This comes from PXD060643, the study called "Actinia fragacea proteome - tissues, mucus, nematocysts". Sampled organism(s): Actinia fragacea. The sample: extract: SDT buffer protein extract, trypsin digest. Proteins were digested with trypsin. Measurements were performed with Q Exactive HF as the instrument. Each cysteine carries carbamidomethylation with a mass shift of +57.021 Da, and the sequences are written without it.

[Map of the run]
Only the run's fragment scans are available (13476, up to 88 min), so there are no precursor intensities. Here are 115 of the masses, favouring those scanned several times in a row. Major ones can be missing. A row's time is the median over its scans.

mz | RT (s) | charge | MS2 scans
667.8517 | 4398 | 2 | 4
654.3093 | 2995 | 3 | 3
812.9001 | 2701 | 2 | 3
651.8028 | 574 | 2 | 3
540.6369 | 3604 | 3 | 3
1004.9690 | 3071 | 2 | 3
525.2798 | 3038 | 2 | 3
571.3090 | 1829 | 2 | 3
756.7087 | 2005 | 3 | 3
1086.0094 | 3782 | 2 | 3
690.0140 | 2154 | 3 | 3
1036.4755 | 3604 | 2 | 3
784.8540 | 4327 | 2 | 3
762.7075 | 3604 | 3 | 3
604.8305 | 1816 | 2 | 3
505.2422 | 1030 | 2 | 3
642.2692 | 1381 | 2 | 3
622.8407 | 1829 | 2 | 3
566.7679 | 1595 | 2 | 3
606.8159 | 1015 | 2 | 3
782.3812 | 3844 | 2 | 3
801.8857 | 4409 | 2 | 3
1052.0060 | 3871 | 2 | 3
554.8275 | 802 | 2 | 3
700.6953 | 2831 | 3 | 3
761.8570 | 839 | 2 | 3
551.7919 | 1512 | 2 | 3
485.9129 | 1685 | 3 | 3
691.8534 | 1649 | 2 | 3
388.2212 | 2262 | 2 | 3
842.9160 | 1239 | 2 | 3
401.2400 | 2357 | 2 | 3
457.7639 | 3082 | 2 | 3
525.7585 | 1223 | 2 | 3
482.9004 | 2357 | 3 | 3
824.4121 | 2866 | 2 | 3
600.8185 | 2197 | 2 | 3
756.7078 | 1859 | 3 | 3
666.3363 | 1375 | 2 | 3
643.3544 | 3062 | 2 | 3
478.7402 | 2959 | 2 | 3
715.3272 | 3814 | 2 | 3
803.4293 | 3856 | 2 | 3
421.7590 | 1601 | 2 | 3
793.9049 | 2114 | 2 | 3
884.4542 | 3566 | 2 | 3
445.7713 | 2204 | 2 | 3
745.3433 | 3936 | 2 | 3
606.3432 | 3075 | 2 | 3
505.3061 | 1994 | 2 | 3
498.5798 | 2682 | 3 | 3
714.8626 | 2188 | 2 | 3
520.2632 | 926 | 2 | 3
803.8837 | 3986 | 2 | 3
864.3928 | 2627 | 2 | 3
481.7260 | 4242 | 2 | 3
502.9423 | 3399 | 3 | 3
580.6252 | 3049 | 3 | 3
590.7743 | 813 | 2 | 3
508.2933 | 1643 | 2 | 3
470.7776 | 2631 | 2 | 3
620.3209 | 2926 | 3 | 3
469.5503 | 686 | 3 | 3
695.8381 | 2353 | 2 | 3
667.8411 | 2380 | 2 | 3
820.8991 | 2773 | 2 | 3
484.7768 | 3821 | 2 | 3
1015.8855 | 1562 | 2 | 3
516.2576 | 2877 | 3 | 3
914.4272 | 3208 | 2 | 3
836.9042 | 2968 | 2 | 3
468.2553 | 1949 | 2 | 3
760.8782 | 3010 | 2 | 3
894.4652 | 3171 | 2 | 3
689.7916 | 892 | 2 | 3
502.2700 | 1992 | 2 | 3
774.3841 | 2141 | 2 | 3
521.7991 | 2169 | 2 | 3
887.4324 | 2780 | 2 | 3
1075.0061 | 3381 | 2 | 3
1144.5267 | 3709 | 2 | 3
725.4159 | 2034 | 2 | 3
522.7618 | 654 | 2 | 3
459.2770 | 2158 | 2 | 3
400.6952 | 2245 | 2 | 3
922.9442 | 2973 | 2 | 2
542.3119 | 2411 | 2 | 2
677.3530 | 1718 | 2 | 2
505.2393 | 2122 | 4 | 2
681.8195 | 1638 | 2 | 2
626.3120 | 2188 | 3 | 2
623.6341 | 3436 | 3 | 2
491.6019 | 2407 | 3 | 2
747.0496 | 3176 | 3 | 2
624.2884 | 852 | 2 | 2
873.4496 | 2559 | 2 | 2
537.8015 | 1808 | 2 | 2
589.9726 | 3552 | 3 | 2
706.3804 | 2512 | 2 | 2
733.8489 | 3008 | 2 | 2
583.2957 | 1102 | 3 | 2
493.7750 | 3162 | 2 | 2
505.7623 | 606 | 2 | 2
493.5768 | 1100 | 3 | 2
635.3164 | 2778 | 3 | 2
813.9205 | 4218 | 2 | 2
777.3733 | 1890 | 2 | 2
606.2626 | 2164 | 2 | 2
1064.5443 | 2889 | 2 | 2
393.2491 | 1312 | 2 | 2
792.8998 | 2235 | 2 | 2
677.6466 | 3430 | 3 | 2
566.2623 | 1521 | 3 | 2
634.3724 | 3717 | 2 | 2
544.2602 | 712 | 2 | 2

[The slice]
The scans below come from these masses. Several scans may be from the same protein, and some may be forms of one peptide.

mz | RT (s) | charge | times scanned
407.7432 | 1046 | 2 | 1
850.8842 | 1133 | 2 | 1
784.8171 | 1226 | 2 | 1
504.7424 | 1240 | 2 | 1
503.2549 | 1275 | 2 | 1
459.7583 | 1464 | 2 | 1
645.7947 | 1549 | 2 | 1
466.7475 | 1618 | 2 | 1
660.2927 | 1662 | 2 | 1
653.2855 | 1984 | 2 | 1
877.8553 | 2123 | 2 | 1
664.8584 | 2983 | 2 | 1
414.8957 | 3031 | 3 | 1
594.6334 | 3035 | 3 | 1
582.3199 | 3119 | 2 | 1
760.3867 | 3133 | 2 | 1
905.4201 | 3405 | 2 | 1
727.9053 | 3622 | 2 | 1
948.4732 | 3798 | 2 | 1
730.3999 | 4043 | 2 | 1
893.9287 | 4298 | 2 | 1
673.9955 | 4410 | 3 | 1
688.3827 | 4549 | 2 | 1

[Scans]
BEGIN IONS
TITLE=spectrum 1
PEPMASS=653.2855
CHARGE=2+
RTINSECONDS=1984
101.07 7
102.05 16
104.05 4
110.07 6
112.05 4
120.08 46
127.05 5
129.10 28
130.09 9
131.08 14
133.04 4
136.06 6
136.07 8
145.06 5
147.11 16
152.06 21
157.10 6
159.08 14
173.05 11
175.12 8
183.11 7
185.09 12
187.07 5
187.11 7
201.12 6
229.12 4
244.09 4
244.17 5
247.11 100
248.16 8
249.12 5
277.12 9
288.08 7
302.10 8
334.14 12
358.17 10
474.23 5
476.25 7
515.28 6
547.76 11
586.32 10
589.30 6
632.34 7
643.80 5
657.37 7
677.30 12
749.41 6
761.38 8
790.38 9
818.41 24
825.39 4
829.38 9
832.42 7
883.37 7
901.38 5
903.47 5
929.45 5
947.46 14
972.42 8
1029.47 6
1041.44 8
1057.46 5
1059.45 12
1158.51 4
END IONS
Interpretation: GDDGEADKLASPM (confidence 0.99)
Peaks accounted for: 247.11 is y2, 334.14 is y3, 761.38 is y7, 832.42 is y8, 173.05 is b2, 288.08 is b3, 901.38 is b9, 972.42 is b10, 1059.45 is b11, 883.37 is b9-18, 1041.44 is b11-18, 145.06 is a2, 302.10 is int. DGE, 102.05 is immonium E, 104.05 is immonium M

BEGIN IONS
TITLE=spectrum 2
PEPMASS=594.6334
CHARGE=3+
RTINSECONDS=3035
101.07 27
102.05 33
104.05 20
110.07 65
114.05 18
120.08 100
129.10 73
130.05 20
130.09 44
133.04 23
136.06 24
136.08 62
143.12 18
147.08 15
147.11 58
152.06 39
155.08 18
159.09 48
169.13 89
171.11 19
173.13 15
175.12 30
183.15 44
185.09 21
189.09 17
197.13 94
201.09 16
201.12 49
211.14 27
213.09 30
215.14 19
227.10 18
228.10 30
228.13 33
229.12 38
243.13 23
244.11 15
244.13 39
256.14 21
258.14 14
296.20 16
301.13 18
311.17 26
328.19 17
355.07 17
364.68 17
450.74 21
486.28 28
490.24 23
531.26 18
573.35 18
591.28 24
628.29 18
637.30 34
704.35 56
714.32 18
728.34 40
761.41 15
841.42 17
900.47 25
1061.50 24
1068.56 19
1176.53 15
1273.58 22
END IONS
Interpretation: VPVVNPDGYIHTWER (confidence 0.90)
Peaks accounted for: 175.12 is y1, 490.24 is y3, 591.28 is y4, 728.34 is y5, 364.68 is y5^2, 841.42 is y6, 1061.50 is y8, 531.26 is y8^2, 1176.53 is y9, 1273.58 is y10, 637.30 is y10^2, 197.13 is b2, 296.20 is b3, 628.29 is y10-18^2, 704.35 is b7-17, 169.13 is a2, 311.17 is int. VNP, 102.05 is immonium E, 110.07 is immonium H, 136.08 is immonium Y, 159.09 is immonium W

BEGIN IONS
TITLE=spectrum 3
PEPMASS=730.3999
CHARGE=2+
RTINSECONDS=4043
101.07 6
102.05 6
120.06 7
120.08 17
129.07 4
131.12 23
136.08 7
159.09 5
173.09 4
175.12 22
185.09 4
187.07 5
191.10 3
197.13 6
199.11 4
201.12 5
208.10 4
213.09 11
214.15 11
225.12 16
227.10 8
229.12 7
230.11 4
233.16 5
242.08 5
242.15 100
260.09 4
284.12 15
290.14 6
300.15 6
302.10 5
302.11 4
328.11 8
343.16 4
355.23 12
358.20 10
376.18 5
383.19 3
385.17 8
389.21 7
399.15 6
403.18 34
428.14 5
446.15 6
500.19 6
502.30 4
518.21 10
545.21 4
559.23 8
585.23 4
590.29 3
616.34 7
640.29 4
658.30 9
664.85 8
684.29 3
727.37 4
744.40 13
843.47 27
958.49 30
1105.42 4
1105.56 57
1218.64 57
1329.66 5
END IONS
Interpretation: IQIFDVQNLVDR (confidence 0.99)
Peaks accounted for: 175.12 is y1, 290.14 is y2, 389.21 is y3, 616.34 is y5, 744.40 is y6, 843.47 is y7, 1105.56 is y9, 1218.64 is y10, 242.15 is b2, 355.23 is b3, 502.30 is b4, 958.49 is b8, 727.37 is y6-17, 1329.66 is y11-17, 664.85 is y11-18^2, 225.12 is b2-17, 214.15 is a2, 343.16 is int. DVQ, 376.18 is int. IFD, 101.07 is immonium Q, 120.08 is immonium F

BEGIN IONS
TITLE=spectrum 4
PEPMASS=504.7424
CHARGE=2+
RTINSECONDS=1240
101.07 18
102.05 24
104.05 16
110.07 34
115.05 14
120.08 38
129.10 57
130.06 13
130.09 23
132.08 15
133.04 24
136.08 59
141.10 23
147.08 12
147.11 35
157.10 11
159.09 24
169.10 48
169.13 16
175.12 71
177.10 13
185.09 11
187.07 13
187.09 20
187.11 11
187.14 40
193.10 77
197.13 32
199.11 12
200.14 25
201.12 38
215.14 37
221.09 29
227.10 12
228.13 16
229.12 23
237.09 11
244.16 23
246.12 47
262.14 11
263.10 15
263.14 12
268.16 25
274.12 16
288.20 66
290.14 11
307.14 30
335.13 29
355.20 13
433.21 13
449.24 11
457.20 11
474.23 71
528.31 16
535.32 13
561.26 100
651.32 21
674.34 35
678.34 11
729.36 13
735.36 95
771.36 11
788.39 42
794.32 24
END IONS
Interpretation: GYNLSPSDR (confidence 0.99)
Peaks accounted for: 175.12 is y1, 290.14 is y2, 474.23 is y4, 561.26 is y5, 674.34 is y6, 788.39 is y7, 221.09 is b2, 335.13 is b3, 457.20 is y4-17, 771.36 is y7-17, 193.10 is a2, 307.14 is a3, 136.08 is immonium Y

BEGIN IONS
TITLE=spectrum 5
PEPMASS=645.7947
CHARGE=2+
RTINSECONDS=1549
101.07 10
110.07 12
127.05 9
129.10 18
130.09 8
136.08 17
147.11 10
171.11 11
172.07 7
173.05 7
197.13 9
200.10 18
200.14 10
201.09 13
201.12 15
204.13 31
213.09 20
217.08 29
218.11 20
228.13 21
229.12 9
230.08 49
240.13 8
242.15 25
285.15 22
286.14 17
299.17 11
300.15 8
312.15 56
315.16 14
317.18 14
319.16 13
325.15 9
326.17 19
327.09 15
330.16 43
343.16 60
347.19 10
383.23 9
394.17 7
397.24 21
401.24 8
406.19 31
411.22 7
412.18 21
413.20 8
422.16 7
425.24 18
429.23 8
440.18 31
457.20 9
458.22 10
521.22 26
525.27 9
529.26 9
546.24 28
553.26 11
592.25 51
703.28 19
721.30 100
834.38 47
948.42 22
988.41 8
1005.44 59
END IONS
Interpretation: GDLGNIEADSDGK (confidence 0.99)
Peaks accounted for: 147.11 is y1, 204.13 is y2, 319.16 is y3, 406.19 is y4, 521.22 is y5, 592.25 is y6, 721.30 is y7, 834.38 is y8, 948.42 is y9, 1005.44 is y10, 173.05 is b2, 286.14 is b3, 343.16 is b4, 457.20 is b5, 129.10 is y1-18, 130.09 is y1-17, 703.28 is y7-18, 988.41 is y10-17, 325.15 is b4-18, 440.18 is b5-17, 553.26 is b6-17, 315.16 is a4, 171.11 is int. LG, 172.07 is int. GN, 200.14 is int. NI-28, 201.09 is int. EA, 201.12 is int. DL-28, 228.13 is int. NI, 229.12 is int. DL, 285.15 is int. LGN

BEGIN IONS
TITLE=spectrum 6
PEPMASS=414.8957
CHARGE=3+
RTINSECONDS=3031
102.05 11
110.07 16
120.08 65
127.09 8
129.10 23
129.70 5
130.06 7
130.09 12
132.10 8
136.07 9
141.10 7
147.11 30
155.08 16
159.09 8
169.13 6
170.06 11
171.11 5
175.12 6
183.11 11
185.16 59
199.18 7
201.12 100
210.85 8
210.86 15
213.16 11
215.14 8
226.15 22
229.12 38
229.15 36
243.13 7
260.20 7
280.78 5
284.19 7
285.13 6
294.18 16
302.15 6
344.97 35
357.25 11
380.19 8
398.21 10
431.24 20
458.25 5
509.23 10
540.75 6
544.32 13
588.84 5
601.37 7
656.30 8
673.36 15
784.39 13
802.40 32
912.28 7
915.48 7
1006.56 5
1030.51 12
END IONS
Interpretation: VIDLEELHFK (confidence 0.99)
Peaks accounted for: 147.11 is y1, 294.18 is y2, 431.24 is y3, 544.32 is y4, 673.36 is y5, 802.40 is y6, 915.48 is y7, 458.25 is y7^2, 1030.51 is y8, 213.16 is b2, 129.10 is y1-18, 130.09 is y1-17, 784.39 is y6-18, 185.16 is a2, 380.19 is int. ELH, 509.23 is int. EELH, 102.05 is immonium E, 110.07 is immonium H, 120.08 is immonium F

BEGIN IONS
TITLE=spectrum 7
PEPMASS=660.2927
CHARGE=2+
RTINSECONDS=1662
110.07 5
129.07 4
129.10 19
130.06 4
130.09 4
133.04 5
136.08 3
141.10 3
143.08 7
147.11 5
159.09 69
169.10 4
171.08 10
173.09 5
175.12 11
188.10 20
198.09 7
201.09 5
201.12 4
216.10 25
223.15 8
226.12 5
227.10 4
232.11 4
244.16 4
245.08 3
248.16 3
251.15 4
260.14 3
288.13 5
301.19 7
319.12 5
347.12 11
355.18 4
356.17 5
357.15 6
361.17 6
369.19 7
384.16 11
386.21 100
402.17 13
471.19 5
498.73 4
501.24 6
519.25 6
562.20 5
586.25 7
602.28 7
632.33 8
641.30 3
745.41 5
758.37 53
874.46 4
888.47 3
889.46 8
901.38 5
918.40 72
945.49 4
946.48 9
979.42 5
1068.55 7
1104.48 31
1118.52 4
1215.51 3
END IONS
Interpretation: NTWCVGTDPNR (confidence 0.99)
Peaks accounted for: 175.12 is y1, 386.21 is y3, 501.24 is y4, 602.28 is y5, 758.37 is y7, 918.40 is y8, 1104.48 is y9, 216.10 is b2, 402.17 is b3, 562.20 is b4, 369.19 is y3-17, 641.30 is y6-18, 901.38 is y8-17, 198.09 is b2-18, 384.16 is b3-18, 188.10 is a2, 260.14 is int. TW-28, 288.13 is int. TW, 319.12 is int. WC-28, 347.12 is int. WC, 133.04 is immonium C(cam), 159.09 is immonium W

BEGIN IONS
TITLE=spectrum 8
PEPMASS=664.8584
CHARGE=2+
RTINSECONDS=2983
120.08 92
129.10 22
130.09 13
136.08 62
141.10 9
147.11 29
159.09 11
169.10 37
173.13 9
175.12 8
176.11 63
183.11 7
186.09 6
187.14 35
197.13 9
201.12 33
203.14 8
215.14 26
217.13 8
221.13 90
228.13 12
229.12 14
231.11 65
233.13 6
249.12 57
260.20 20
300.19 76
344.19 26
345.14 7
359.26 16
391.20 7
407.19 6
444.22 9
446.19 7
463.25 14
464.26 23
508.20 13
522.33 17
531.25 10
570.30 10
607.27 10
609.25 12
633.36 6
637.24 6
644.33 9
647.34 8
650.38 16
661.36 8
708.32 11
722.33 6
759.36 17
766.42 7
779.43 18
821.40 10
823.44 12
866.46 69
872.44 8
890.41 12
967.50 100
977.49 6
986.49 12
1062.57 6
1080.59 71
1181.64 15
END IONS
Interpretation: FTLTSEQYVLK (confidence 0.99)
Peaks accounted for: 147.11 is y1, 260.20 is y2, 359.26 is y3, 522.33 is y4, 650.38 is y5, 779.43 is y6, 866.46 is y7, 967.50 is y8, 1080.59 is y9, 1181.64 is y10, 249.12 is b2, 463.25 is b4, 129.10 is y1-18, 130.09 is y1-17, 633.36 is y5-17, 1062.57 is y9-18, 231.11 is b2-18, 344.19 is b3-18, 221.13 is a2, 187.14 is int. TL-28, 197.13 is int. TL-18, 215.14 is int. TL, 345.14 is int. SEQ, 391.20 is int. QYV, 446.19 is int. TSEQ, 508.20 is int. SEQY, 120.08 is immonium F, 136.08 is immonium Y

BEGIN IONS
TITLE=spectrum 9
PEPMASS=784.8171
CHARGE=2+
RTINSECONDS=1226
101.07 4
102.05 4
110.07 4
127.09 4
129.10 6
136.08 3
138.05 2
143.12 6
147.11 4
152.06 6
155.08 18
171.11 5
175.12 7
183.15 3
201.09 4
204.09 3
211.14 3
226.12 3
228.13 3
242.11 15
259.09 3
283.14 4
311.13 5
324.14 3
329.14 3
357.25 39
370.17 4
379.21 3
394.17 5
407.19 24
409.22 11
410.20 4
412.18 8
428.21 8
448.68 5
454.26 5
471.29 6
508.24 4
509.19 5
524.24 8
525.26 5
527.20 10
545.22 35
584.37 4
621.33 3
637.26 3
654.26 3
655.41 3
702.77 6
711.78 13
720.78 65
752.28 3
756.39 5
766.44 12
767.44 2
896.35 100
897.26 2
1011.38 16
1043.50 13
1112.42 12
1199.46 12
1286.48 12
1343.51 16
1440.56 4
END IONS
Interpretation: GAPGSSTDPCDDAYR (confidence 0.99)
Peaks accounted for: 175.12 is y1, 409.22 is y3, 524.24 is y4, 896.35 is y7, 448.68 is y7^2, 1011.38 is y8, 1112.42 is y9, 1199.46 is y10, 1286.48 is y11, 1343.51 is y12, 1440.56 is y13, 720.78 is y13^2, 226.12 is b3, 283.14 is b4, 370.17 is b5, 711.78 is y13-18^2, 101.07 is a2, 127.09 is int. PG-28, 155.08 is int. PG, 242.11 is int. PGS, 329.14 is int. PGSS, 545.22 is int. PGSSTD, 136.08 is immonium Y

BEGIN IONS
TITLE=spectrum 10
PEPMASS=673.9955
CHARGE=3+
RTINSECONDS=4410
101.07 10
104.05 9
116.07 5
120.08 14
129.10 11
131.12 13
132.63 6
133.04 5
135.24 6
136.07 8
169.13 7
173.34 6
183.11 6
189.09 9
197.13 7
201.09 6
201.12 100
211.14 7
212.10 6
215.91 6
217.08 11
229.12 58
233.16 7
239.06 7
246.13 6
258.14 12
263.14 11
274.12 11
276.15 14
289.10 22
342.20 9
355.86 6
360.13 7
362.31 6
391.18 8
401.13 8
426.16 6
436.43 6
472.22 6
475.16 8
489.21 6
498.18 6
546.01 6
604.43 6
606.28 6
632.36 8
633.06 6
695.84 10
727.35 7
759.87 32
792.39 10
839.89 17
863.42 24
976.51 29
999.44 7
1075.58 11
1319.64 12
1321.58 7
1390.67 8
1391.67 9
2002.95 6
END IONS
Interpretation: DILCGAADEVLACLKDEK (confidence 0.99)
Peaks accounted for: 276.15 is y2, 391.18 is y3, 632.36 is y5, 792.39 is y6, 863.42 is y7, 976.51 is y8, 1075.58 is y9, 1319.64 is y11, 1390.67 is y12, 695.84 is y12^2, 759.87 is y14^2, 839.89 is y15^2, 229.12 is b2, 342.20 is b3, 129.10 is y1-18, 258.14 is y2-18, 201.12 is a2, 246.13 is int. LC-28, 274.12 is int. LC, 289.10 is int. CGA, 360.13 is int. CGAA, 133.04 is immonium C(cam), 1391.67 is y12 iso1

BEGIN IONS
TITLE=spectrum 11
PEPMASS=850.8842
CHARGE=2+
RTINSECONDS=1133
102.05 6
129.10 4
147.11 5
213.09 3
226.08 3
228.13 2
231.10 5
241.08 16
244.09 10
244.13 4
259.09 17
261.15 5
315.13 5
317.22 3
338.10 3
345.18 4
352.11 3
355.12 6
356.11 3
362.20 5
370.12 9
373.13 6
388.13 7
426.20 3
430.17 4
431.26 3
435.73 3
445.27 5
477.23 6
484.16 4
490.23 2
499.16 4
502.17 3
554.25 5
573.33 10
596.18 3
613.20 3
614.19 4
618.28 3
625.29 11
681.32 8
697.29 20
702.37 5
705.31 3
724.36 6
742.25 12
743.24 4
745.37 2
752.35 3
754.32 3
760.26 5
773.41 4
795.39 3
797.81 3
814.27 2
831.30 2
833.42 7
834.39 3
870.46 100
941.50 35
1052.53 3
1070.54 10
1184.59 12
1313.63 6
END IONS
Interpretation: EEEENEAPAEGAQAVK (confidence 0.99)
Peaks accounted for: 147.11 is y1, 317.22 is y3, 445.27 is y4, 573.33 is y6, 702.37 is y7, 773.41 is y8, 870.46 is y9, 435.73 is y9^2, 941.50 is y10, 1070.54 is y11, 1184.59 is y12, 1313.63 is y13, 259.09 is b2, 388.13 is b3, 760.26 is b6, 831.30 is b7, 129.10 is y1-18, 1052.53 is y11-18, 241.08 is b2-18, 370.12 is b3-18, 499.16 is b4-18, 613.20 is b5-18, 614.19 is b5-17, 742.25 is b6-18, 814.27 is b7-17, 102.05 is a1, 231.10 is a2, 226.08 is int. EN-18, 244.09 is int. EN, 315.13 is int. NEA, 355.12 is int. EEN-18, 373.13 is int. EEN, 426.20 is int. PAEGA, 502.17 is int. EEEN, 554.25 is int. PAEGAQ

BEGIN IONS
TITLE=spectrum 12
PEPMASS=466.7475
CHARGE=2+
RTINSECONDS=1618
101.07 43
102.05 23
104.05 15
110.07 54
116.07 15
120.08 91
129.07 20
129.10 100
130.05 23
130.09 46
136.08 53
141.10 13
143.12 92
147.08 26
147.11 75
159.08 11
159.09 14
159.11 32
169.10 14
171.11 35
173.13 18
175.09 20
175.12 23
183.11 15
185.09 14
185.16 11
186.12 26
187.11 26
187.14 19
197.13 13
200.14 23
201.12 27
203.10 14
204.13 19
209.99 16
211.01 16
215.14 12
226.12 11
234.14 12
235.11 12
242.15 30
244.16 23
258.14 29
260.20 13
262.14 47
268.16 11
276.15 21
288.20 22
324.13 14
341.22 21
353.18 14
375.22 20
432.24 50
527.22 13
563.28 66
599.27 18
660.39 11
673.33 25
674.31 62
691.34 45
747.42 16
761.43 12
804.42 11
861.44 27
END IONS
Interpretation: AGIQMGIDK (confidence 0.99)
Peaks accounted for: 147.11 is y1, 262.14 is y2, 375.22 is y3, 432.24 is y4, 563.28 is y5, 691.34 is y6, 804.42 is y7, 861.44 is y8, 129.07 is b2, 242.15 is b3, 129.10 is y1-18, 130.09 is y1-17, 673.33 is y6-18, 674.31 is y6-17, 353.18 is b4-17, 101.07 is a2, 104.05 is immonium M

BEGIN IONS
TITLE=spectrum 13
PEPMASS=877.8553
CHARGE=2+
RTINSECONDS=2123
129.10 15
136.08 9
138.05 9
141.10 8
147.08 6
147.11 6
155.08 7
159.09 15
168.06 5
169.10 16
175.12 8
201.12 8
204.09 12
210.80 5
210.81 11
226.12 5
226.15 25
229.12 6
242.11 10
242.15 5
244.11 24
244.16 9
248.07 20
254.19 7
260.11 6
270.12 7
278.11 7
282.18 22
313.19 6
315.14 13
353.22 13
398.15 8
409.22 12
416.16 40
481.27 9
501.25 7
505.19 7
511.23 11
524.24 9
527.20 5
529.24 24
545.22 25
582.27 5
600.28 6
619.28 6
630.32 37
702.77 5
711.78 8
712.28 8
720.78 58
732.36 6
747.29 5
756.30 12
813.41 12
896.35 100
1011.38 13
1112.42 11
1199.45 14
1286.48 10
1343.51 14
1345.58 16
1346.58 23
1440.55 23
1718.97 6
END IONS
Relative to scan 9, the neutral mass is about 186.08 Da heavier. Shared peaks include that scan's y7, y8, y9, y10, y11, y12, y13 and y13^2.
Interpretation: WGAPGSSTDPCDDAYR (confidence 0.99)
Peaks accounted for: 175.12 is y1, 409.22 is y3, 524.24 is y4, 896.35 is y7, 1011.38 is y8, 1112.42 is y9, 1199.45 is y10, 1286.48 is y11, 1343.51 is y12, 1440.55 is y13, 720.78 is y13^2, 756.30 is y14^2, 244.11 is b2, 315.14 is b3, 711.78 is y13-18^2, 747.29 is y14-18^2, 141.10 is int. AP-28, 155.08 is int. PG, 169.10 is int. AP, 226.12 is int. GAP, 242.11 is int. PGS, 545.22 is int. PGSSTD, 136.08 is immonium Y, 159.09 is immonium W, 712.28 is y13-18^2 iso1

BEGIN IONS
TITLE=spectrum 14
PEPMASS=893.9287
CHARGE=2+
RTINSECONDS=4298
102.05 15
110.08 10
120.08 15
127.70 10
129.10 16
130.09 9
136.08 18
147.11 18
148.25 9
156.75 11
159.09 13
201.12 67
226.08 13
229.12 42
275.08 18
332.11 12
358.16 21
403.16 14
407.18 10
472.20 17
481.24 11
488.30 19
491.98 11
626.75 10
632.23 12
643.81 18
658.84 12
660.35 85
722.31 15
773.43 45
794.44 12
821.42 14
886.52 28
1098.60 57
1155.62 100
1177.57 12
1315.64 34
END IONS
Interpretation: DLENCGPDLLGDDLLK (confidence 0.99)
Peaks accounted for: 147.11 is y1, 488.30 is y4, 660.35 is y6, 773.43 is y7, 886.52 is y8, 1098.60 is y10, 1155.62 is y11, 1315.64 is y12, 229.12 is b2, 358.16 is b3, 472.20 is b4, 632.23 is b5, 129.10 is y1-18, 130.09 is y1-17, 201.12 is a2, 275.08 is int. NC, 102.05 is immonium E

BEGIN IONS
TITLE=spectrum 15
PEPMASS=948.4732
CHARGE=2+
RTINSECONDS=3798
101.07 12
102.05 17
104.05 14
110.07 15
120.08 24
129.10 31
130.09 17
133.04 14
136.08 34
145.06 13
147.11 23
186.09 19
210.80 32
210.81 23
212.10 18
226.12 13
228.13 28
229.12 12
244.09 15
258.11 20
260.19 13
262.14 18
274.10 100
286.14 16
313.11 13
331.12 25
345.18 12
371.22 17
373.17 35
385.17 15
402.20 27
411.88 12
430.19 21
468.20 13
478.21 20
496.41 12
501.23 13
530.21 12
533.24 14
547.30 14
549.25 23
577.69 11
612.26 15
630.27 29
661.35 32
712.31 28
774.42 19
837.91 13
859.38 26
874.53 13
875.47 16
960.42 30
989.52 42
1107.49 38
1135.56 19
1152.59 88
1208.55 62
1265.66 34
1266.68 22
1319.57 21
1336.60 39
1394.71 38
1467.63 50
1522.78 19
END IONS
Interpretation: none found
Part of the spectrum fits: AGADVM[Oxidation]QTFTFYASEDK [z=2] - 147.11 is y1, 262.14 is y2, 549.25 is y5, 712.31 is y6, 859.38 is y7, 960.42 is y8, 1208.55 is y10, 1336.60 is y11

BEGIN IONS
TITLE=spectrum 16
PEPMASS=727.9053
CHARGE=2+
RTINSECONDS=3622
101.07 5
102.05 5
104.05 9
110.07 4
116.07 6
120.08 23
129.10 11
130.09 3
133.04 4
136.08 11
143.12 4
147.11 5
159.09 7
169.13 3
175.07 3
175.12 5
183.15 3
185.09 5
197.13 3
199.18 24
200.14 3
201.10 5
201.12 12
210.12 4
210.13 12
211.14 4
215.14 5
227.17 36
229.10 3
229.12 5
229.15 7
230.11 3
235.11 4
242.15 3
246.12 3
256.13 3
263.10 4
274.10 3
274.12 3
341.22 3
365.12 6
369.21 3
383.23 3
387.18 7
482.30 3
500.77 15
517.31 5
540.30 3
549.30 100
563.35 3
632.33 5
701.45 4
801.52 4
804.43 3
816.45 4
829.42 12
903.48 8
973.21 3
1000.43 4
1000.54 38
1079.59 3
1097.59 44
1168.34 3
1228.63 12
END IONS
Interpretation: IIMPPSALDQLTR (confidence 0.99)
Peaks accounted for: 175.12 is y1, 517.31 is y4, 632.33 is y5, 816.45 is y7, 903.48 is y8, 1000.54 is y9, 500.77 is y9^2, 1097.59 is y10, 549.30 is y10^2, 1228.63 is y11, 227.17 is b2, 1079.59 is y10-18, 540.30 is y10-18^2, 199.18 is a2, 185.09 is int. PS, 197.13 is int. LT-18, 201.10 is int. MP-28, 201.12 is int. LD-28, 215.14 is int. LT, 229.10 is int. MP, 229.12 is int. LD, 242.15 is int. QL, 256.13 is int. PSA, 369.21 is int. PSAL, 387.18 is int. SALD, 101.07 is immonium Q, 104.05 is immonium M

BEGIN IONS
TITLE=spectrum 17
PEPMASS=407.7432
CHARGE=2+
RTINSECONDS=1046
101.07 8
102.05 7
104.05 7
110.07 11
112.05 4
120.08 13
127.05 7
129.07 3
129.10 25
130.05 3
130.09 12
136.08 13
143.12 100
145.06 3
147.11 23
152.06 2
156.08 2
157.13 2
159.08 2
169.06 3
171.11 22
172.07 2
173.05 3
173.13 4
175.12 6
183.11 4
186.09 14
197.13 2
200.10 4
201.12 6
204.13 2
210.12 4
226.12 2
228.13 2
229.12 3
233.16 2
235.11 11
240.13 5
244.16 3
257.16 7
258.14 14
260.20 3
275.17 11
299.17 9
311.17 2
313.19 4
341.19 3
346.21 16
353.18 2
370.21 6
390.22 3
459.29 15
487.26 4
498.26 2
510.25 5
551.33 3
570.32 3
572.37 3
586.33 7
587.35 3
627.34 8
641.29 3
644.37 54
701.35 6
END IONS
Interpretation: GLGQLAQK (confidence 0.95)
Peaks accounted for: 147.11 is y1, 275.17 is y2, 346.21 is y3, 459.29 is y4, 587.35 is y5, 644.37 is y6, 171.11 is b2, 228.13 is b3, 129.10 is y1-18, 130.09 is y1-17, 257.16 is y2-18, 258.14 is y2-17, 570.32 is y5-17, 627.34 is y6-17, 210.12 is b3-18, 143.12 is a2, 186.09 is int. GQ, 200.10 is int. AQ, 299.17 is int. LGQ, 313.19 is int. QLA, 370.21 is int. GQLA, 101.07 is immonium Q

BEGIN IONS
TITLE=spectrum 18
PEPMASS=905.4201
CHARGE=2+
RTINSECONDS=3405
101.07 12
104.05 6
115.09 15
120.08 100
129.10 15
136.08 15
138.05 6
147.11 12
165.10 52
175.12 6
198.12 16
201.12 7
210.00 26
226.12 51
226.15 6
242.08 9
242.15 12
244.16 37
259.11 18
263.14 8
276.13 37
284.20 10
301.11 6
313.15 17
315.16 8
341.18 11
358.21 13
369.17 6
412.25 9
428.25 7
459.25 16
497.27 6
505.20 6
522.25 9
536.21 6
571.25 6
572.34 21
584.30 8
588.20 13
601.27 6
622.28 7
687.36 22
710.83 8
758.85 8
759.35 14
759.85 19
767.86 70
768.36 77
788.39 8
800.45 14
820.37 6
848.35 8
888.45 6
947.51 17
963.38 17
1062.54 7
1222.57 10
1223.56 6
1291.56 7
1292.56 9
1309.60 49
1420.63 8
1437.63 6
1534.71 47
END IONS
Interpretation: FQPQSCDFLDITNPK (confidence 0.90)
Peaks accounted for: 147.11 is y1, 244.16 is y2, 358.21 is y3, 459.25 is y4, 572.34 is y5, 687.36 is y6, 800.45 is y7, 947.51 is y8, 1062.54 is y9, 1222.57 is y10, 1309.60 is y11, 1534.71 is y13, 767.86 is y13^2, 276.13 is b2, 129.10 is y1-18, 226.15 is y2-18, 341.18 is y3-17, 1420.63 is y12-17, 758.85 is y13-18^2, 759.35 is y13-17^2, 259.11 is b2-17, 571.25 is b5-17, 198.12 is int. QP-28, 226.12 is int. QP, 313.15 is int. PQS, 536.21 is int. CDFL, 588.20 is int. PQSCD, 101.07 is immonium Q, 120.08 is immonium F, 759.85 is y13-17^2 iso1, 768.36 is y13^2 iso1

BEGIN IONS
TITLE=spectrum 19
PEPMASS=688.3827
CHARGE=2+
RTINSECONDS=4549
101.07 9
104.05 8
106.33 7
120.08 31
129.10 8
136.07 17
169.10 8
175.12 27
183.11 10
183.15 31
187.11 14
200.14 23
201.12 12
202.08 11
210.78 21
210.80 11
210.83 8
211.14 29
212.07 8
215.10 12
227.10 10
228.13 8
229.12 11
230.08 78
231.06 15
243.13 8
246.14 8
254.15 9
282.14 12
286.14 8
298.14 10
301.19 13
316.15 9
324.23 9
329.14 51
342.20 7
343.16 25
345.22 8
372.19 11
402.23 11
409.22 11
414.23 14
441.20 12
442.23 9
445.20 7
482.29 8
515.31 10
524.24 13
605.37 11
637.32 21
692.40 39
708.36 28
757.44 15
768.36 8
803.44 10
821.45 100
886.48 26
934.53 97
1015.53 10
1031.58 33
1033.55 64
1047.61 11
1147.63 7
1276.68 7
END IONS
Interpretation: VDNLLESFLGIR (confidence 0.99)
Peaks accounted for: 175.12 is y1, 345.22 is y3, 605.37 is y5, 692.40 is y6, 821.45 is y7, 934.53 is y8, 1047.61 is y9, 1276.68 is y11, 215.10 is b2, 329.14 is b3, 442.23 is b4, 803.44 is y7-18, 187.11 is a2, 414.23 is a4, 343.16 is int. DNL, 120.08 is immonium F

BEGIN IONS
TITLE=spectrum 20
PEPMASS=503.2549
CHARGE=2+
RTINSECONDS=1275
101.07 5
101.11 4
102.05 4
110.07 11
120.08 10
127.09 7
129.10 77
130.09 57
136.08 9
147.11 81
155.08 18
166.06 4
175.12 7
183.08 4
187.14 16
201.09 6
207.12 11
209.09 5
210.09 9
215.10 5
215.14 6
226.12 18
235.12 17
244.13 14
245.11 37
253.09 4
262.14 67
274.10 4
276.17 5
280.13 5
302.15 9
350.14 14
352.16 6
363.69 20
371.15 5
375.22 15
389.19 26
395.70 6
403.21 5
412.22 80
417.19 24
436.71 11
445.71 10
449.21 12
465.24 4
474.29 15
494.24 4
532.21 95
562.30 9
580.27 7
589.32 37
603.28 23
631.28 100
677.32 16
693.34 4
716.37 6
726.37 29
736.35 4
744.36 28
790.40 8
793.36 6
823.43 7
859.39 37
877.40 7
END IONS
Interpretation: [Gln->pyro-Glu]-QAPHDVIDK (confidence 0.99)
Peaks accounted for: 147.11 is y1, 262.14 is y2, 375.22 is y3, 474.29 is y4, 589.32 is y5, 726.37 is y6, 363.69 is y6^2, 823.43 is y7, 412.22 is y7^2, 183.08 is b2, 280.13 is b3, 417.19 is b4, 532.21 is b5, 631.28 is b6, 744.36 is b7, 859.39 is b8, 129.10 is y1-18, 130.09 is y1-17, 244.13 is y2-18, 245.11 is y2-17, 403.21 is y7-18^2, 155.08 is a2, 389.19 is a4, 603.28 is a6, 716.37 is a7, 494.24 is parent-18^2, 207.12 is int. PH-28, 215.10 is int. DV, 235.12 is int. PH, 253.09 is int. HD, 350.14 is int. PHD, 352.16 is int. HDV, 449.21 is int. PHDV, 465.24 is int. HDVI, 562.30 is int. PHDVI, 677.32 is int. PHDVID, 101.07 is immonium Q, 101.11 is immonium K, 110.07 is immonium H

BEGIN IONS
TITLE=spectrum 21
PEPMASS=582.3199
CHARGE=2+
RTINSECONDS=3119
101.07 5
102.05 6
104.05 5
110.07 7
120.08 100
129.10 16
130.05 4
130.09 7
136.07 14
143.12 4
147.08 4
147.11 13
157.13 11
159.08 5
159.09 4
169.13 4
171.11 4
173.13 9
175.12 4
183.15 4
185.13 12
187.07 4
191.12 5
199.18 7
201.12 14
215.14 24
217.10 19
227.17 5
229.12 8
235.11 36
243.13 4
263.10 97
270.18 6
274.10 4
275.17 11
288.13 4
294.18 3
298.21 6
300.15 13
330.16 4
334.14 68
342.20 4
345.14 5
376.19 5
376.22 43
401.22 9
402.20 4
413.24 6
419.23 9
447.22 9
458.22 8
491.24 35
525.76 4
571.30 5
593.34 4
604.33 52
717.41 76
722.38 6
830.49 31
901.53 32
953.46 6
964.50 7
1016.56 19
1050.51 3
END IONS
Interpretation: FDALLIDTGAK (confidence 0.99)
Peaks accounted for: 147.11 is y1, 275.17 is y3, 376.22 is y4, 491.24 is y5, 604.33 is y6, 717.41 is y7, 830.49 is y8, 901.53 is y9, 1016.56 is y10, 263.10 is b2, 334.14 is b3, 447.22 is b4, 129.10 is y1-18, 130.09 is y1-17, 201.12 is y2-17, 235.11 is a2, 419.23 is a4, 157.13 is int. AL-28, 159.08 is int. TG, 185.13 is int. AL, 187.07 is int. DA, 199.18 is int. LL-28, 227.17 is int. LL, 229.12 is int. ID, 274.10 is int. DTG, 298.21 is int. ALL, 300.15 is int. DAL, 330.16 is int. IDT, 342.20 is int. LID, 345.14 is int. DTGA, 413.24 is int. DALL, 120.08 is immonium F

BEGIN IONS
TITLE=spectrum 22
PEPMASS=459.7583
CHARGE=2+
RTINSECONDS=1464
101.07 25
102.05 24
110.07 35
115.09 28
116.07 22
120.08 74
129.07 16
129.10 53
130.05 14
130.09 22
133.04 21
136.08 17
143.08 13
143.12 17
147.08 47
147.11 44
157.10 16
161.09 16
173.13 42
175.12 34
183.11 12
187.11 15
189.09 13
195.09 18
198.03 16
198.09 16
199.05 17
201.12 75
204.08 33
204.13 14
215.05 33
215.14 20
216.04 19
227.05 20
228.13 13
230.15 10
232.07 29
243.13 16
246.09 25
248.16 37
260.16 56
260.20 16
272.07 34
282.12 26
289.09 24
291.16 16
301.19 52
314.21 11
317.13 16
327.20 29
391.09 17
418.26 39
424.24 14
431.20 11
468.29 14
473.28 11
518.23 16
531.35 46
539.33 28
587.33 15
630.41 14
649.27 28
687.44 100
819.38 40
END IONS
Interpretation: ACGVIGITK (confidence 0.99)
Peaks accounted for: 147.11 is y1, 248.16 is y2, 418.26 is y4, 531.35 is y5, 630.41 is y6, 687.44 is y7, 424.24 is y8^2, 232.07 is b2, 289.09 is b3, 129.10 is y1-18, 130.09 is y1-17, 230.15 is y2-18, 201.12 is y4-17^2, 204.08 is a2, 317.13 is int. CGV, 327.20 is int. GVIG, 133.04 is immonium C(cam)

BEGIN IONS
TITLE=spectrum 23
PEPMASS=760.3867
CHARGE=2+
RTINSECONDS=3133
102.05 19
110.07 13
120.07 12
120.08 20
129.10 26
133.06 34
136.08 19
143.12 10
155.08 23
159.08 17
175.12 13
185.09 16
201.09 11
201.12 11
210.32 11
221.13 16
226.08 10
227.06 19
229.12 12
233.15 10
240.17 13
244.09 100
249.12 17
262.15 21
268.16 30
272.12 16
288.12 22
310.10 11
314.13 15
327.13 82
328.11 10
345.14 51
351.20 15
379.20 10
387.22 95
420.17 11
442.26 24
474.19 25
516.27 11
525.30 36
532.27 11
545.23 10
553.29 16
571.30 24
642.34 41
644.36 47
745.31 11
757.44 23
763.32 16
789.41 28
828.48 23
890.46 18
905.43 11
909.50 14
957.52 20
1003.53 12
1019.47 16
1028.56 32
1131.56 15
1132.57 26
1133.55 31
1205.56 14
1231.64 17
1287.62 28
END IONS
Interpretation: DQTFAEAIKEPGIT (confidence 0.99)
Peaks accounted for: 120.07 is y1, 233.15 is y2, 387.22 is y4, 516.27 is y5, 644.36 is y6, 757.44 is y7, 828.48 is y8, 957.52 is y9, 1028.56 is y10, 244.09 is b2, 345.14 is b3, 763.32 is b7, 1133.55 is b10, 1287.62 is b12, 102.05 is y1-18, 226.08 is b2-18, 227.06 is b2-17, 327.13 is b3-18, 328.11 is b3-17, 474.19 is b4-18, 545.23 is b5-18, 745.31 is b7-18, 155.08 is int. PG, 201.09 is int. AE, 221.13 is int. TF-28, 249.12 is int. TF, 268.16 is int. PGI, 272.12 is int. AEA, 442.26 is int. EAIK, 120.08 is immonium F

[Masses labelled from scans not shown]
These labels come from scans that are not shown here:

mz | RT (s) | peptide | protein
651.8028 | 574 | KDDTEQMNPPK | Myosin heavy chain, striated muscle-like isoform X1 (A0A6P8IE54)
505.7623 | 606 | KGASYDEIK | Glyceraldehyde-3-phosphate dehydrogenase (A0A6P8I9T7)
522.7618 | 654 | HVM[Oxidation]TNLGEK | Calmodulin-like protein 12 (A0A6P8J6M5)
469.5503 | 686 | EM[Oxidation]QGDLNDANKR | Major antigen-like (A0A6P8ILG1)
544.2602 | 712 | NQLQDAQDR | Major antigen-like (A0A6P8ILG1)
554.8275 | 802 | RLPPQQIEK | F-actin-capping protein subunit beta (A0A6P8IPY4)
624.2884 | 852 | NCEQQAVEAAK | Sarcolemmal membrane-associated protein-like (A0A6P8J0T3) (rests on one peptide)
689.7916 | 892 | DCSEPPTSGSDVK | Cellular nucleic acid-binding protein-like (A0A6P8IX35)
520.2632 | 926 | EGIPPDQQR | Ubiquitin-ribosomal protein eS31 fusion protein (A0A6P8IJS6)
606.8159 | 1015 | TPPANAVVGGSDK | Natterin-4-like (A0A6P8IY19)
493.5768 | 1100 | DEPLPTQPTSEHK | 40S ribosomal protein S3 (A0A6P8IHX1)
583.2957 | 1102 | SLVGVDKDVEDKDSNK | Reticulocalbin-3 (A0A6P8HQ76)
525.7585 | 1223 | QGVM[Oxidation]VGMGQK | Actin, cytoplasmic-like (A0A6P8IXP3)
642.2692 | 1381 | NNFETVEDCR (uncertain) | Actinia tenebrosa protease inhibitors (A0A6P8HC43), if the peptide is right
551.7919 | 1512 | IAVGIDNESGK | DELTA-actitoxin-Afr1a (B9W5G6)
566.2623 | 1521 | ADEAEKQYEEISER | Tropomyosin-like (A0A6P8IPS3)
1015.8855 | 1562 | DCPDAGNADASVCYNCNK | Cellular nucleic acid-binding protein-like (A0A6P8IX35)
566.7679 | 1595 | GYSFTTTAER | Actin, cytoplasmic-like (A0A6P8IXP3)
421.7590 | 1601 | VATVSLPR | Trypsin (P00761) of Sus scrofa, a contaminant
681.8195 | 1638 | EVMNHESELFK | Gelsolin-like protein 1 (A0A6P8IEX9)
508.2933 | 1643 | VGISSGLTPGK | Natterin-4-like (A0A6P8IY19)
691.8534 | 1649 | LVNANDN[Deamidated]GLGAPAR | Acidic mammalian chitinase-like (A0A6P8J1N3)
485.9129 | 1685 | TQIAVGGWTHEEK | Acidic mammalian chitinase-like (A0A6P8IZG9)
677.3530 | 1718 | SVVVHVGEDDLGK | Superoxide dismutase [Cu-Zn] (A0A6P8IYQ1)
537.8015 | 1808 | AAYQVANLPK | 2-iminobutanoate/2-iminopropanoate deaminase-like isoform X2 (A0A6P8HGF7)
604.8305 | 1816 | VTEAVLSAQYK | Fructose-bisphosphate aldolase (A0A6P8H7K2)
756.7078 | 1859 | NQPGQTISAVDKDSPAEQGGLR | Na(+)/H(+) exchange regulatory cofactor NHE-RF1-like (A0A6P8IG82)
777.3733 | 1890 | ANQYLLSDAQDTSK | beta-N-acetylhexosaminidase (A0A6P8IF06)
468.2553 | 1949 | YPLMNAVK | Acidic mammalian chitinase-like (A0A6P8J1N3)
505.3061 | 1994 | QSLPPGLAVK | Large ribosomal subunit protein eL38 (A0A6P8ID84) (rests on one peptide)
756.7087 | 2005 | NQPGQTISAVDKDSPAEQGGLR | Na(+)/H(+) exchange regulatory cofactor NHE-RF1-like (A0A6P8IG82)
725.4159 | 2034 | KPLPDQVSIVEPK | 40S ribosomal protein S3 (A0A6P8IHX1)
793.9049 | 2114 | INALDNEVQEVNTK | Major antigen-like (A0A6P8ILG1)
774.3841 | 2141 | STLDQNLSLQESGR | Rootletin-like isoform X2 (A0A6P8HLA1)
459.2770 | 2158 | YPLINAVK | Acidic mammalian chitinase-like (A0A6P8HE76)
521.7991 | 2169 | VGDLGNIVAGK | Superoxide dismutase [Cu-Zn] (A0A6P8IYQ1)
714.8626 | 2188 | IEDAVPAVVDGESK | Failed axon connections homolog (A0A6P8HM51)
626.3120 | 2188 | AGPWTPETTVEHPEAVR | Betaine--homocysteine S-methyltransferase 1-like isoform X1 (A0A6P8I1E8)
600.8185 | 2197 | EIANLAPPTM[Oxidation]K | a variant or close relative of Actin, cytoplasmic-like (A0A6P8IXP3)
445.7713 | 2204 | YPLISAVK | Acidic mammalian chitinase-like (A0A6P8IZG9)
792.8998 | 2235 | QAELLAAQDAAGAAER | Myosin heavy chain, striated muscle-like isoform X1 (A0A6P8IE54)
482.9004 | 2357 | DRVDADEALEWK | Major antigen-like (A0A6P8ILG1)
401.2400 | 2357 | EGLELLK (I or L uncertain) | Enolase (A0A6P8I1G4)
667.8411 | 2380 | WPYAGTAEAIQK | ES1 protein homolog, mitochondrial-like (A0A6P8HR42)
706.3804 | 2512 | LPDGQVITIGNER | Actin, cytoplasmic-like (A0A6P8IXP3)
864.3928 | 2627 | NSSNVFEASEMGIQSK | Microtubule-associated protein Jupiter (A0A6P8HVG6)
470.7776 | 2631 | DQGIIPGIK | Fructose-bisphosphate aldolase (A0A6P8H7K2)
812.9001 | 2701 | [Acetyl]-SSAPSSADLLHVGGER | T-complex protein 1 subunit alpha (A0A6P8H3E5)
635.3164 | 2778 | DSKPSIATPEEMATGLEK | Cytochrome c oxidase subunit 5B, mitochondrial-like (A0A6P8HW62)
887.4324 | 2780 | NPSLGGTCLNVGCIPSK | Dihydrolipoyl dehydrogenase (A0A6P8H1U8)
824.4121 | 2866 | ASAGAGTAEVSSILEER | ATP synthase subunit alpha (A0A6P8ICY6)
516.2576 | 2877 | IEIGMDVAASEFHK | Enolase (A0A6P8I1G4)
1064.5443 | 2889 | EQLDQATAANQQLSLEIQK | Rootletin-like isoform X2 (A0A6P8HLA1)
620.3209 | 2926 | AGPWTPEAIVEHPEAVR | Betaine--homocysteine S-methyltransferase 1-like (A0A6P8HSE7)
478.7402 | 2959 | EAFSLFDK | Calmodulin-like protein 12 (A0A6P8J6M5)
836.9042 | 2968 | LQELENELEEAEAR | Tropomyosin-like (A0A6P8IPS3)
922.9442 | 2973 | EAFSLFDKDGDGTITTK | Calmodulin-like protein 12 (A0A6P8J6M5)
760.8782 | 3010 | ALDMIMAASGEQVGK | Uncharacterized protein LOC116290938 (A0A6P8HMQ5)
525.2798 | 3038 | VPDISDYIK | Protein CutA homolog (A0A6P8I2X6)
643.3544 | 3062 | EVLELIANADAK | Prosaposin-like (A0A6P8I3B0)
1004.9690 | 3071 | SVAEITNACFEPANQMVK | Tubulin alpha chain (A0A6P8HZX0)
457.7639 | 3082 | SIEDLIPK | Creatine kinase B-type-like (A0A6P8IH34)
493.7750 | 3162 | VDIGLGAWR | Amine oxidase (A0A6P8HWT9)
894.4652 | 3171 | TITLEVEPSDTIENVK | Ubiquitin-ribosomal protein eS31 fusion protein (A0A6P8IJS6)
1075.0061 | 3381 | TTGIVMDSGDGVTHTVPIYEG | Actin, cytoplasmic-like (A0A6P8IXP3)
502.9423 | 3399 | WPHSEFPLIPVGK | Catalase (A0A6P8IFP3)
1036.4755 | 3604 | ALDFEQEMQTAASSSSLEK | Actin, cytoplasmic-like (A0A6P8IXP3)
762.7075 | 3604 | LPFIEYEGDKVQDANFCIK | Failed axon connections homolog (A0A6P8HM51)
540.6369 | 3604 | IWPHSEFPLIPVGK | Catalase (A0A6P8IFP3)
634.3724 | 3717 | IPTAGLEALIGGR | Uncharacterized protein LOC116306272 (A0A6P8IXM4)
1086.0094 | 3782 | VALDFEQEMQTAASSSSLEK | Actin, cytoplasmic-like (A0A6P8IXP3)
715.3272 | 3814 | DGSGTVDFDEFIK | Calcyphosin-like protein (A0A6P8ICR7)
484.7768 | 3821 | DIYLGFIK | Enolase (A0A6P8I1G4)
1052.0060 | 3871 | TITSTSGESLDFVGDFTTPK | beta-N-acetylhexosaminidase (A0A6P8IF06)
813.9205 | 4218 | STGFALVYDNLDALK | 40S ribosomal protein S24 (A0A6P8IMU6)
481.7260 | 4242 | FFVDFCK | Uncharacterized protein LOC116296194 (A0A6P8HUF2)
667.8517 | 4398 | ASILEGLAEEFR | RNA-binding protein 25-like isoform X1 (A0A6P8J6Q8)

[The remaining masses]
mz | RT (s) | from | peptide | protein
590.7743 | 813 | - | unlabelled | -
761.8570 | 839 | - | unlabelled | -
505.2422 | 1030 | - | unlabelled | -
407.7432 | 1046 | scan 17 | GLGQLAQK | Guanine deaminase (A0A6P8IKI4)
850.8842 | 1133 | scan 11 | EEEENEAPAEGAQAVK | RNA helicase (A0A6P8IRB1)
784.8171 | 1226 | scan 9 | GAPGSSTDPCDDAYR | Carboxypeptidase B-like (A0A6P8HJR5)
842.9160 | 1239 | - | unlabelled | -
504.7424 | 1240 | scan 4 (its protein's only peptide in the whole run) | GYNLSPSDR | Glutathione hydrolase 1 proenzyme-like (A0A6P8ITA0) (rests on one peptide)
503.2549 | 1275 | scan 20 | [Gln->pyro-Glu]-QAPHDVIDK | Large ribosomal subunit protein uL11 (A0A6P8J5F6)
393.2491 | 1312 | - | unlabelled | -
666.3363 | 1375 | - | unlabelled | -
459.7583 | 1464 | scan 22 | ACGVIGITK | Superoxide dismutase [Cu-Zn] (A0A6P8IZ04)
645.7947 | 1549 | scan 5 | GDLGNIEADSDGK | Superoxide dismutase [Cu-Zn] (A0A6P8IZ04)
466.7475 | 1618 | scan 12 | AGIQMGIDK | Uncharacterized protein LOC116302857 (A0A6P8IM76)
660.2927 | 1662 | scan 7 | NTWCVGTDPNR | Carboxypeptidase B-like (A0A6P8HJR5)
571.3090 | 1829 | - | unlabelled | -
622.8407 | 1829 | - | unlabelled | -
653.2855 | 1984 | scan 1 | GDDGEADKLASPM | Protein/nucleic acid deglycase DJ-1-like (A0A6P8J3W3)
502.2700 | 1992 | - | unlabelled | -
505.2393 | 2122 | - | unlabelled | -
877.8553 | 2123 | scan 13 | WGAPGSSTDPCDDAYR | Carboxypeptidase B-like (A0A6P8HJR5)
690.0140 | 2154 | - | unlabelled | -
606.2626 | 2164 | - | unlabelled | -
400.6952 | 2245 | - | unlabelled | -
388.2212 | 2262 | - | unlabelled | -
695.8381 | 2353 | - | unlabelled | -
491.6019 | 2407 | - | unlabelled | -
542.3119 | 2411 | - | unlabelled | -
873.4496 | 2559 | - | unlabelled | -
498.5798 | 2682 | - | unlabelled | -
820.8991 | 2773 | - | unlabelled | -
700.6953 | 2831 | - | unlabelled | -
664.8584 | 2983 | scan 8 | FTLTSEQYVLK | Lysosomal aspartic protease-like (A0A6P8H8V3)
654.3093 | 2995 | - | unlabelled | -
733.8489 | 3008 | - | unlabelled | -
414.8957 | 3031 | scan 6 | VIDLEELHFK | U5 small nuclear ribonucleoprotein 200 kDa helicase (A0A6P8IKU8)
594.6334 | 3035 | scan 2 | VPVVNPDGYIHTWER | Carboxypeptidase B-like (A0A6P8HJR5)
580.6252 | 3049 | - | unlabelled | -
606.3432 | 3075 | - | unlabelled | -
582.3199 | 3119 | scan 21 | FDALLIDTGAK | Guanine deaminase (A0A6P8IKI4)
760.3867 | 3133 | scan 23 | DQTFAEAIKEPGIT | Lysosomal aspartic protease-like (A0A6P8H8V3)
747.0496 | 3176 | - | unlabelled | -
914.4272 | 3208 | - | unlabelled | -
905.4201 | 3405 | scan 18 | FQPQSCDFLDITNPK | Ubiquitin recognition factor in ER-associated degradation protein 1-like (A0A6P8HNW1)
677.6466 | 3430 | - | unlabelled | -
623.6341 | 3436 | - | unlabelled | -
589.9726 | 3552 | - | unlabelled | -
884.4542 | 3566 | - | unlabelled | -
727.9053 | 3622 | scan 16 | IIMPPSALDQLTR | Ubiquitin recognition factor in ER-associated degradation protein 1-like (A0A6P8HNW1)
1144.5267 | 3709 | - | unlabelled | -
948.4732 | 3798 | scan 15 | unlabelled | -
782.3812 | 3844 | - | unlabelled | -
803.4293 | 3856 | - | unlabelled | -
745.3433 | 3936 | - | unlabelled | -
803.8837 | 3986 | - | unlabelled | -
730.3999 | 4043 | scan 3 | IQIFDVQNLVDR | Carboxypeptidase B-like (A0A6P8HJR5)
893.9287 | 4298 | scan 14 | DLENCGPDLLGDDLLK | Peroxin-19 (A0A6P8HUJ7)
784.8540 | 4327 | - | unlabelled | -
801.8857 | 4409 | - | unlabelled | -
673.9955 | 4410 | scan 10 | DILCGAADEVLACLKDEK | U5 small nuclear ribonucleoprotein 200 kDa helicase (A0A6P8IKU8)
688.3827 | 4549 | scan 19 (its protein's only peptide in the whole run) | VDNLLESFLGIR | PDZ domain-containing protein GIPC1-like (A0A6P8HKH9) (rests on one peptide)

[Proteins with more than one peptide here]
- Scans 2, 3, 7, 9 and 13: 5 peptides of Carboxypeptidase B-like (LOC116293345, A0A6P8HJR5, Actinia tenebrosa). These scans cover residues 87-98, 213-227, 240-250 and 256-271 of its 414 residues.
- Scans 5 and 22: 2 peptides of Superoxide dismutase [Cu-Zn] (LOC116305290, A0A6P8IZ04, Actinia tenebrosa). These scans cover residues 81-93 and 144-152 of its 152 residues.
- Scans 6 and 10: 2 peptides of U5 small nuclear ribonucleoprotein 200 kDa helicase (LOC116302199, A0A6P8IKU8, Actinia tenebrosa). These scans cover residues 129-146 and 400-409 of its 2131 residues.
- Scans 8 and 23: 2 peptides of Lysosomal aspartic protease-like (LOC116286470, A0A6P8H8V3, Actinia tenebrosa). These scans cover residues 157-170 and 327-337 of its 390 residues.
- Scans 16 and 18: 2 peptides of Ubiquitin recognition factor in ER-associated degradation protein 1-like (LOC116293998, A0A6P8HNW1, Actinia tenebrosa). These scans cover residues 40-52 and 119-133 of its 303 residues.
- Scans 17 and 21: 2 peptides of Guanine deaminase (LOC116302311, A0A6P8IKI4, Actinia tenebrosa). These scans cover residues 221-228 and 392-402 of its 445 residues.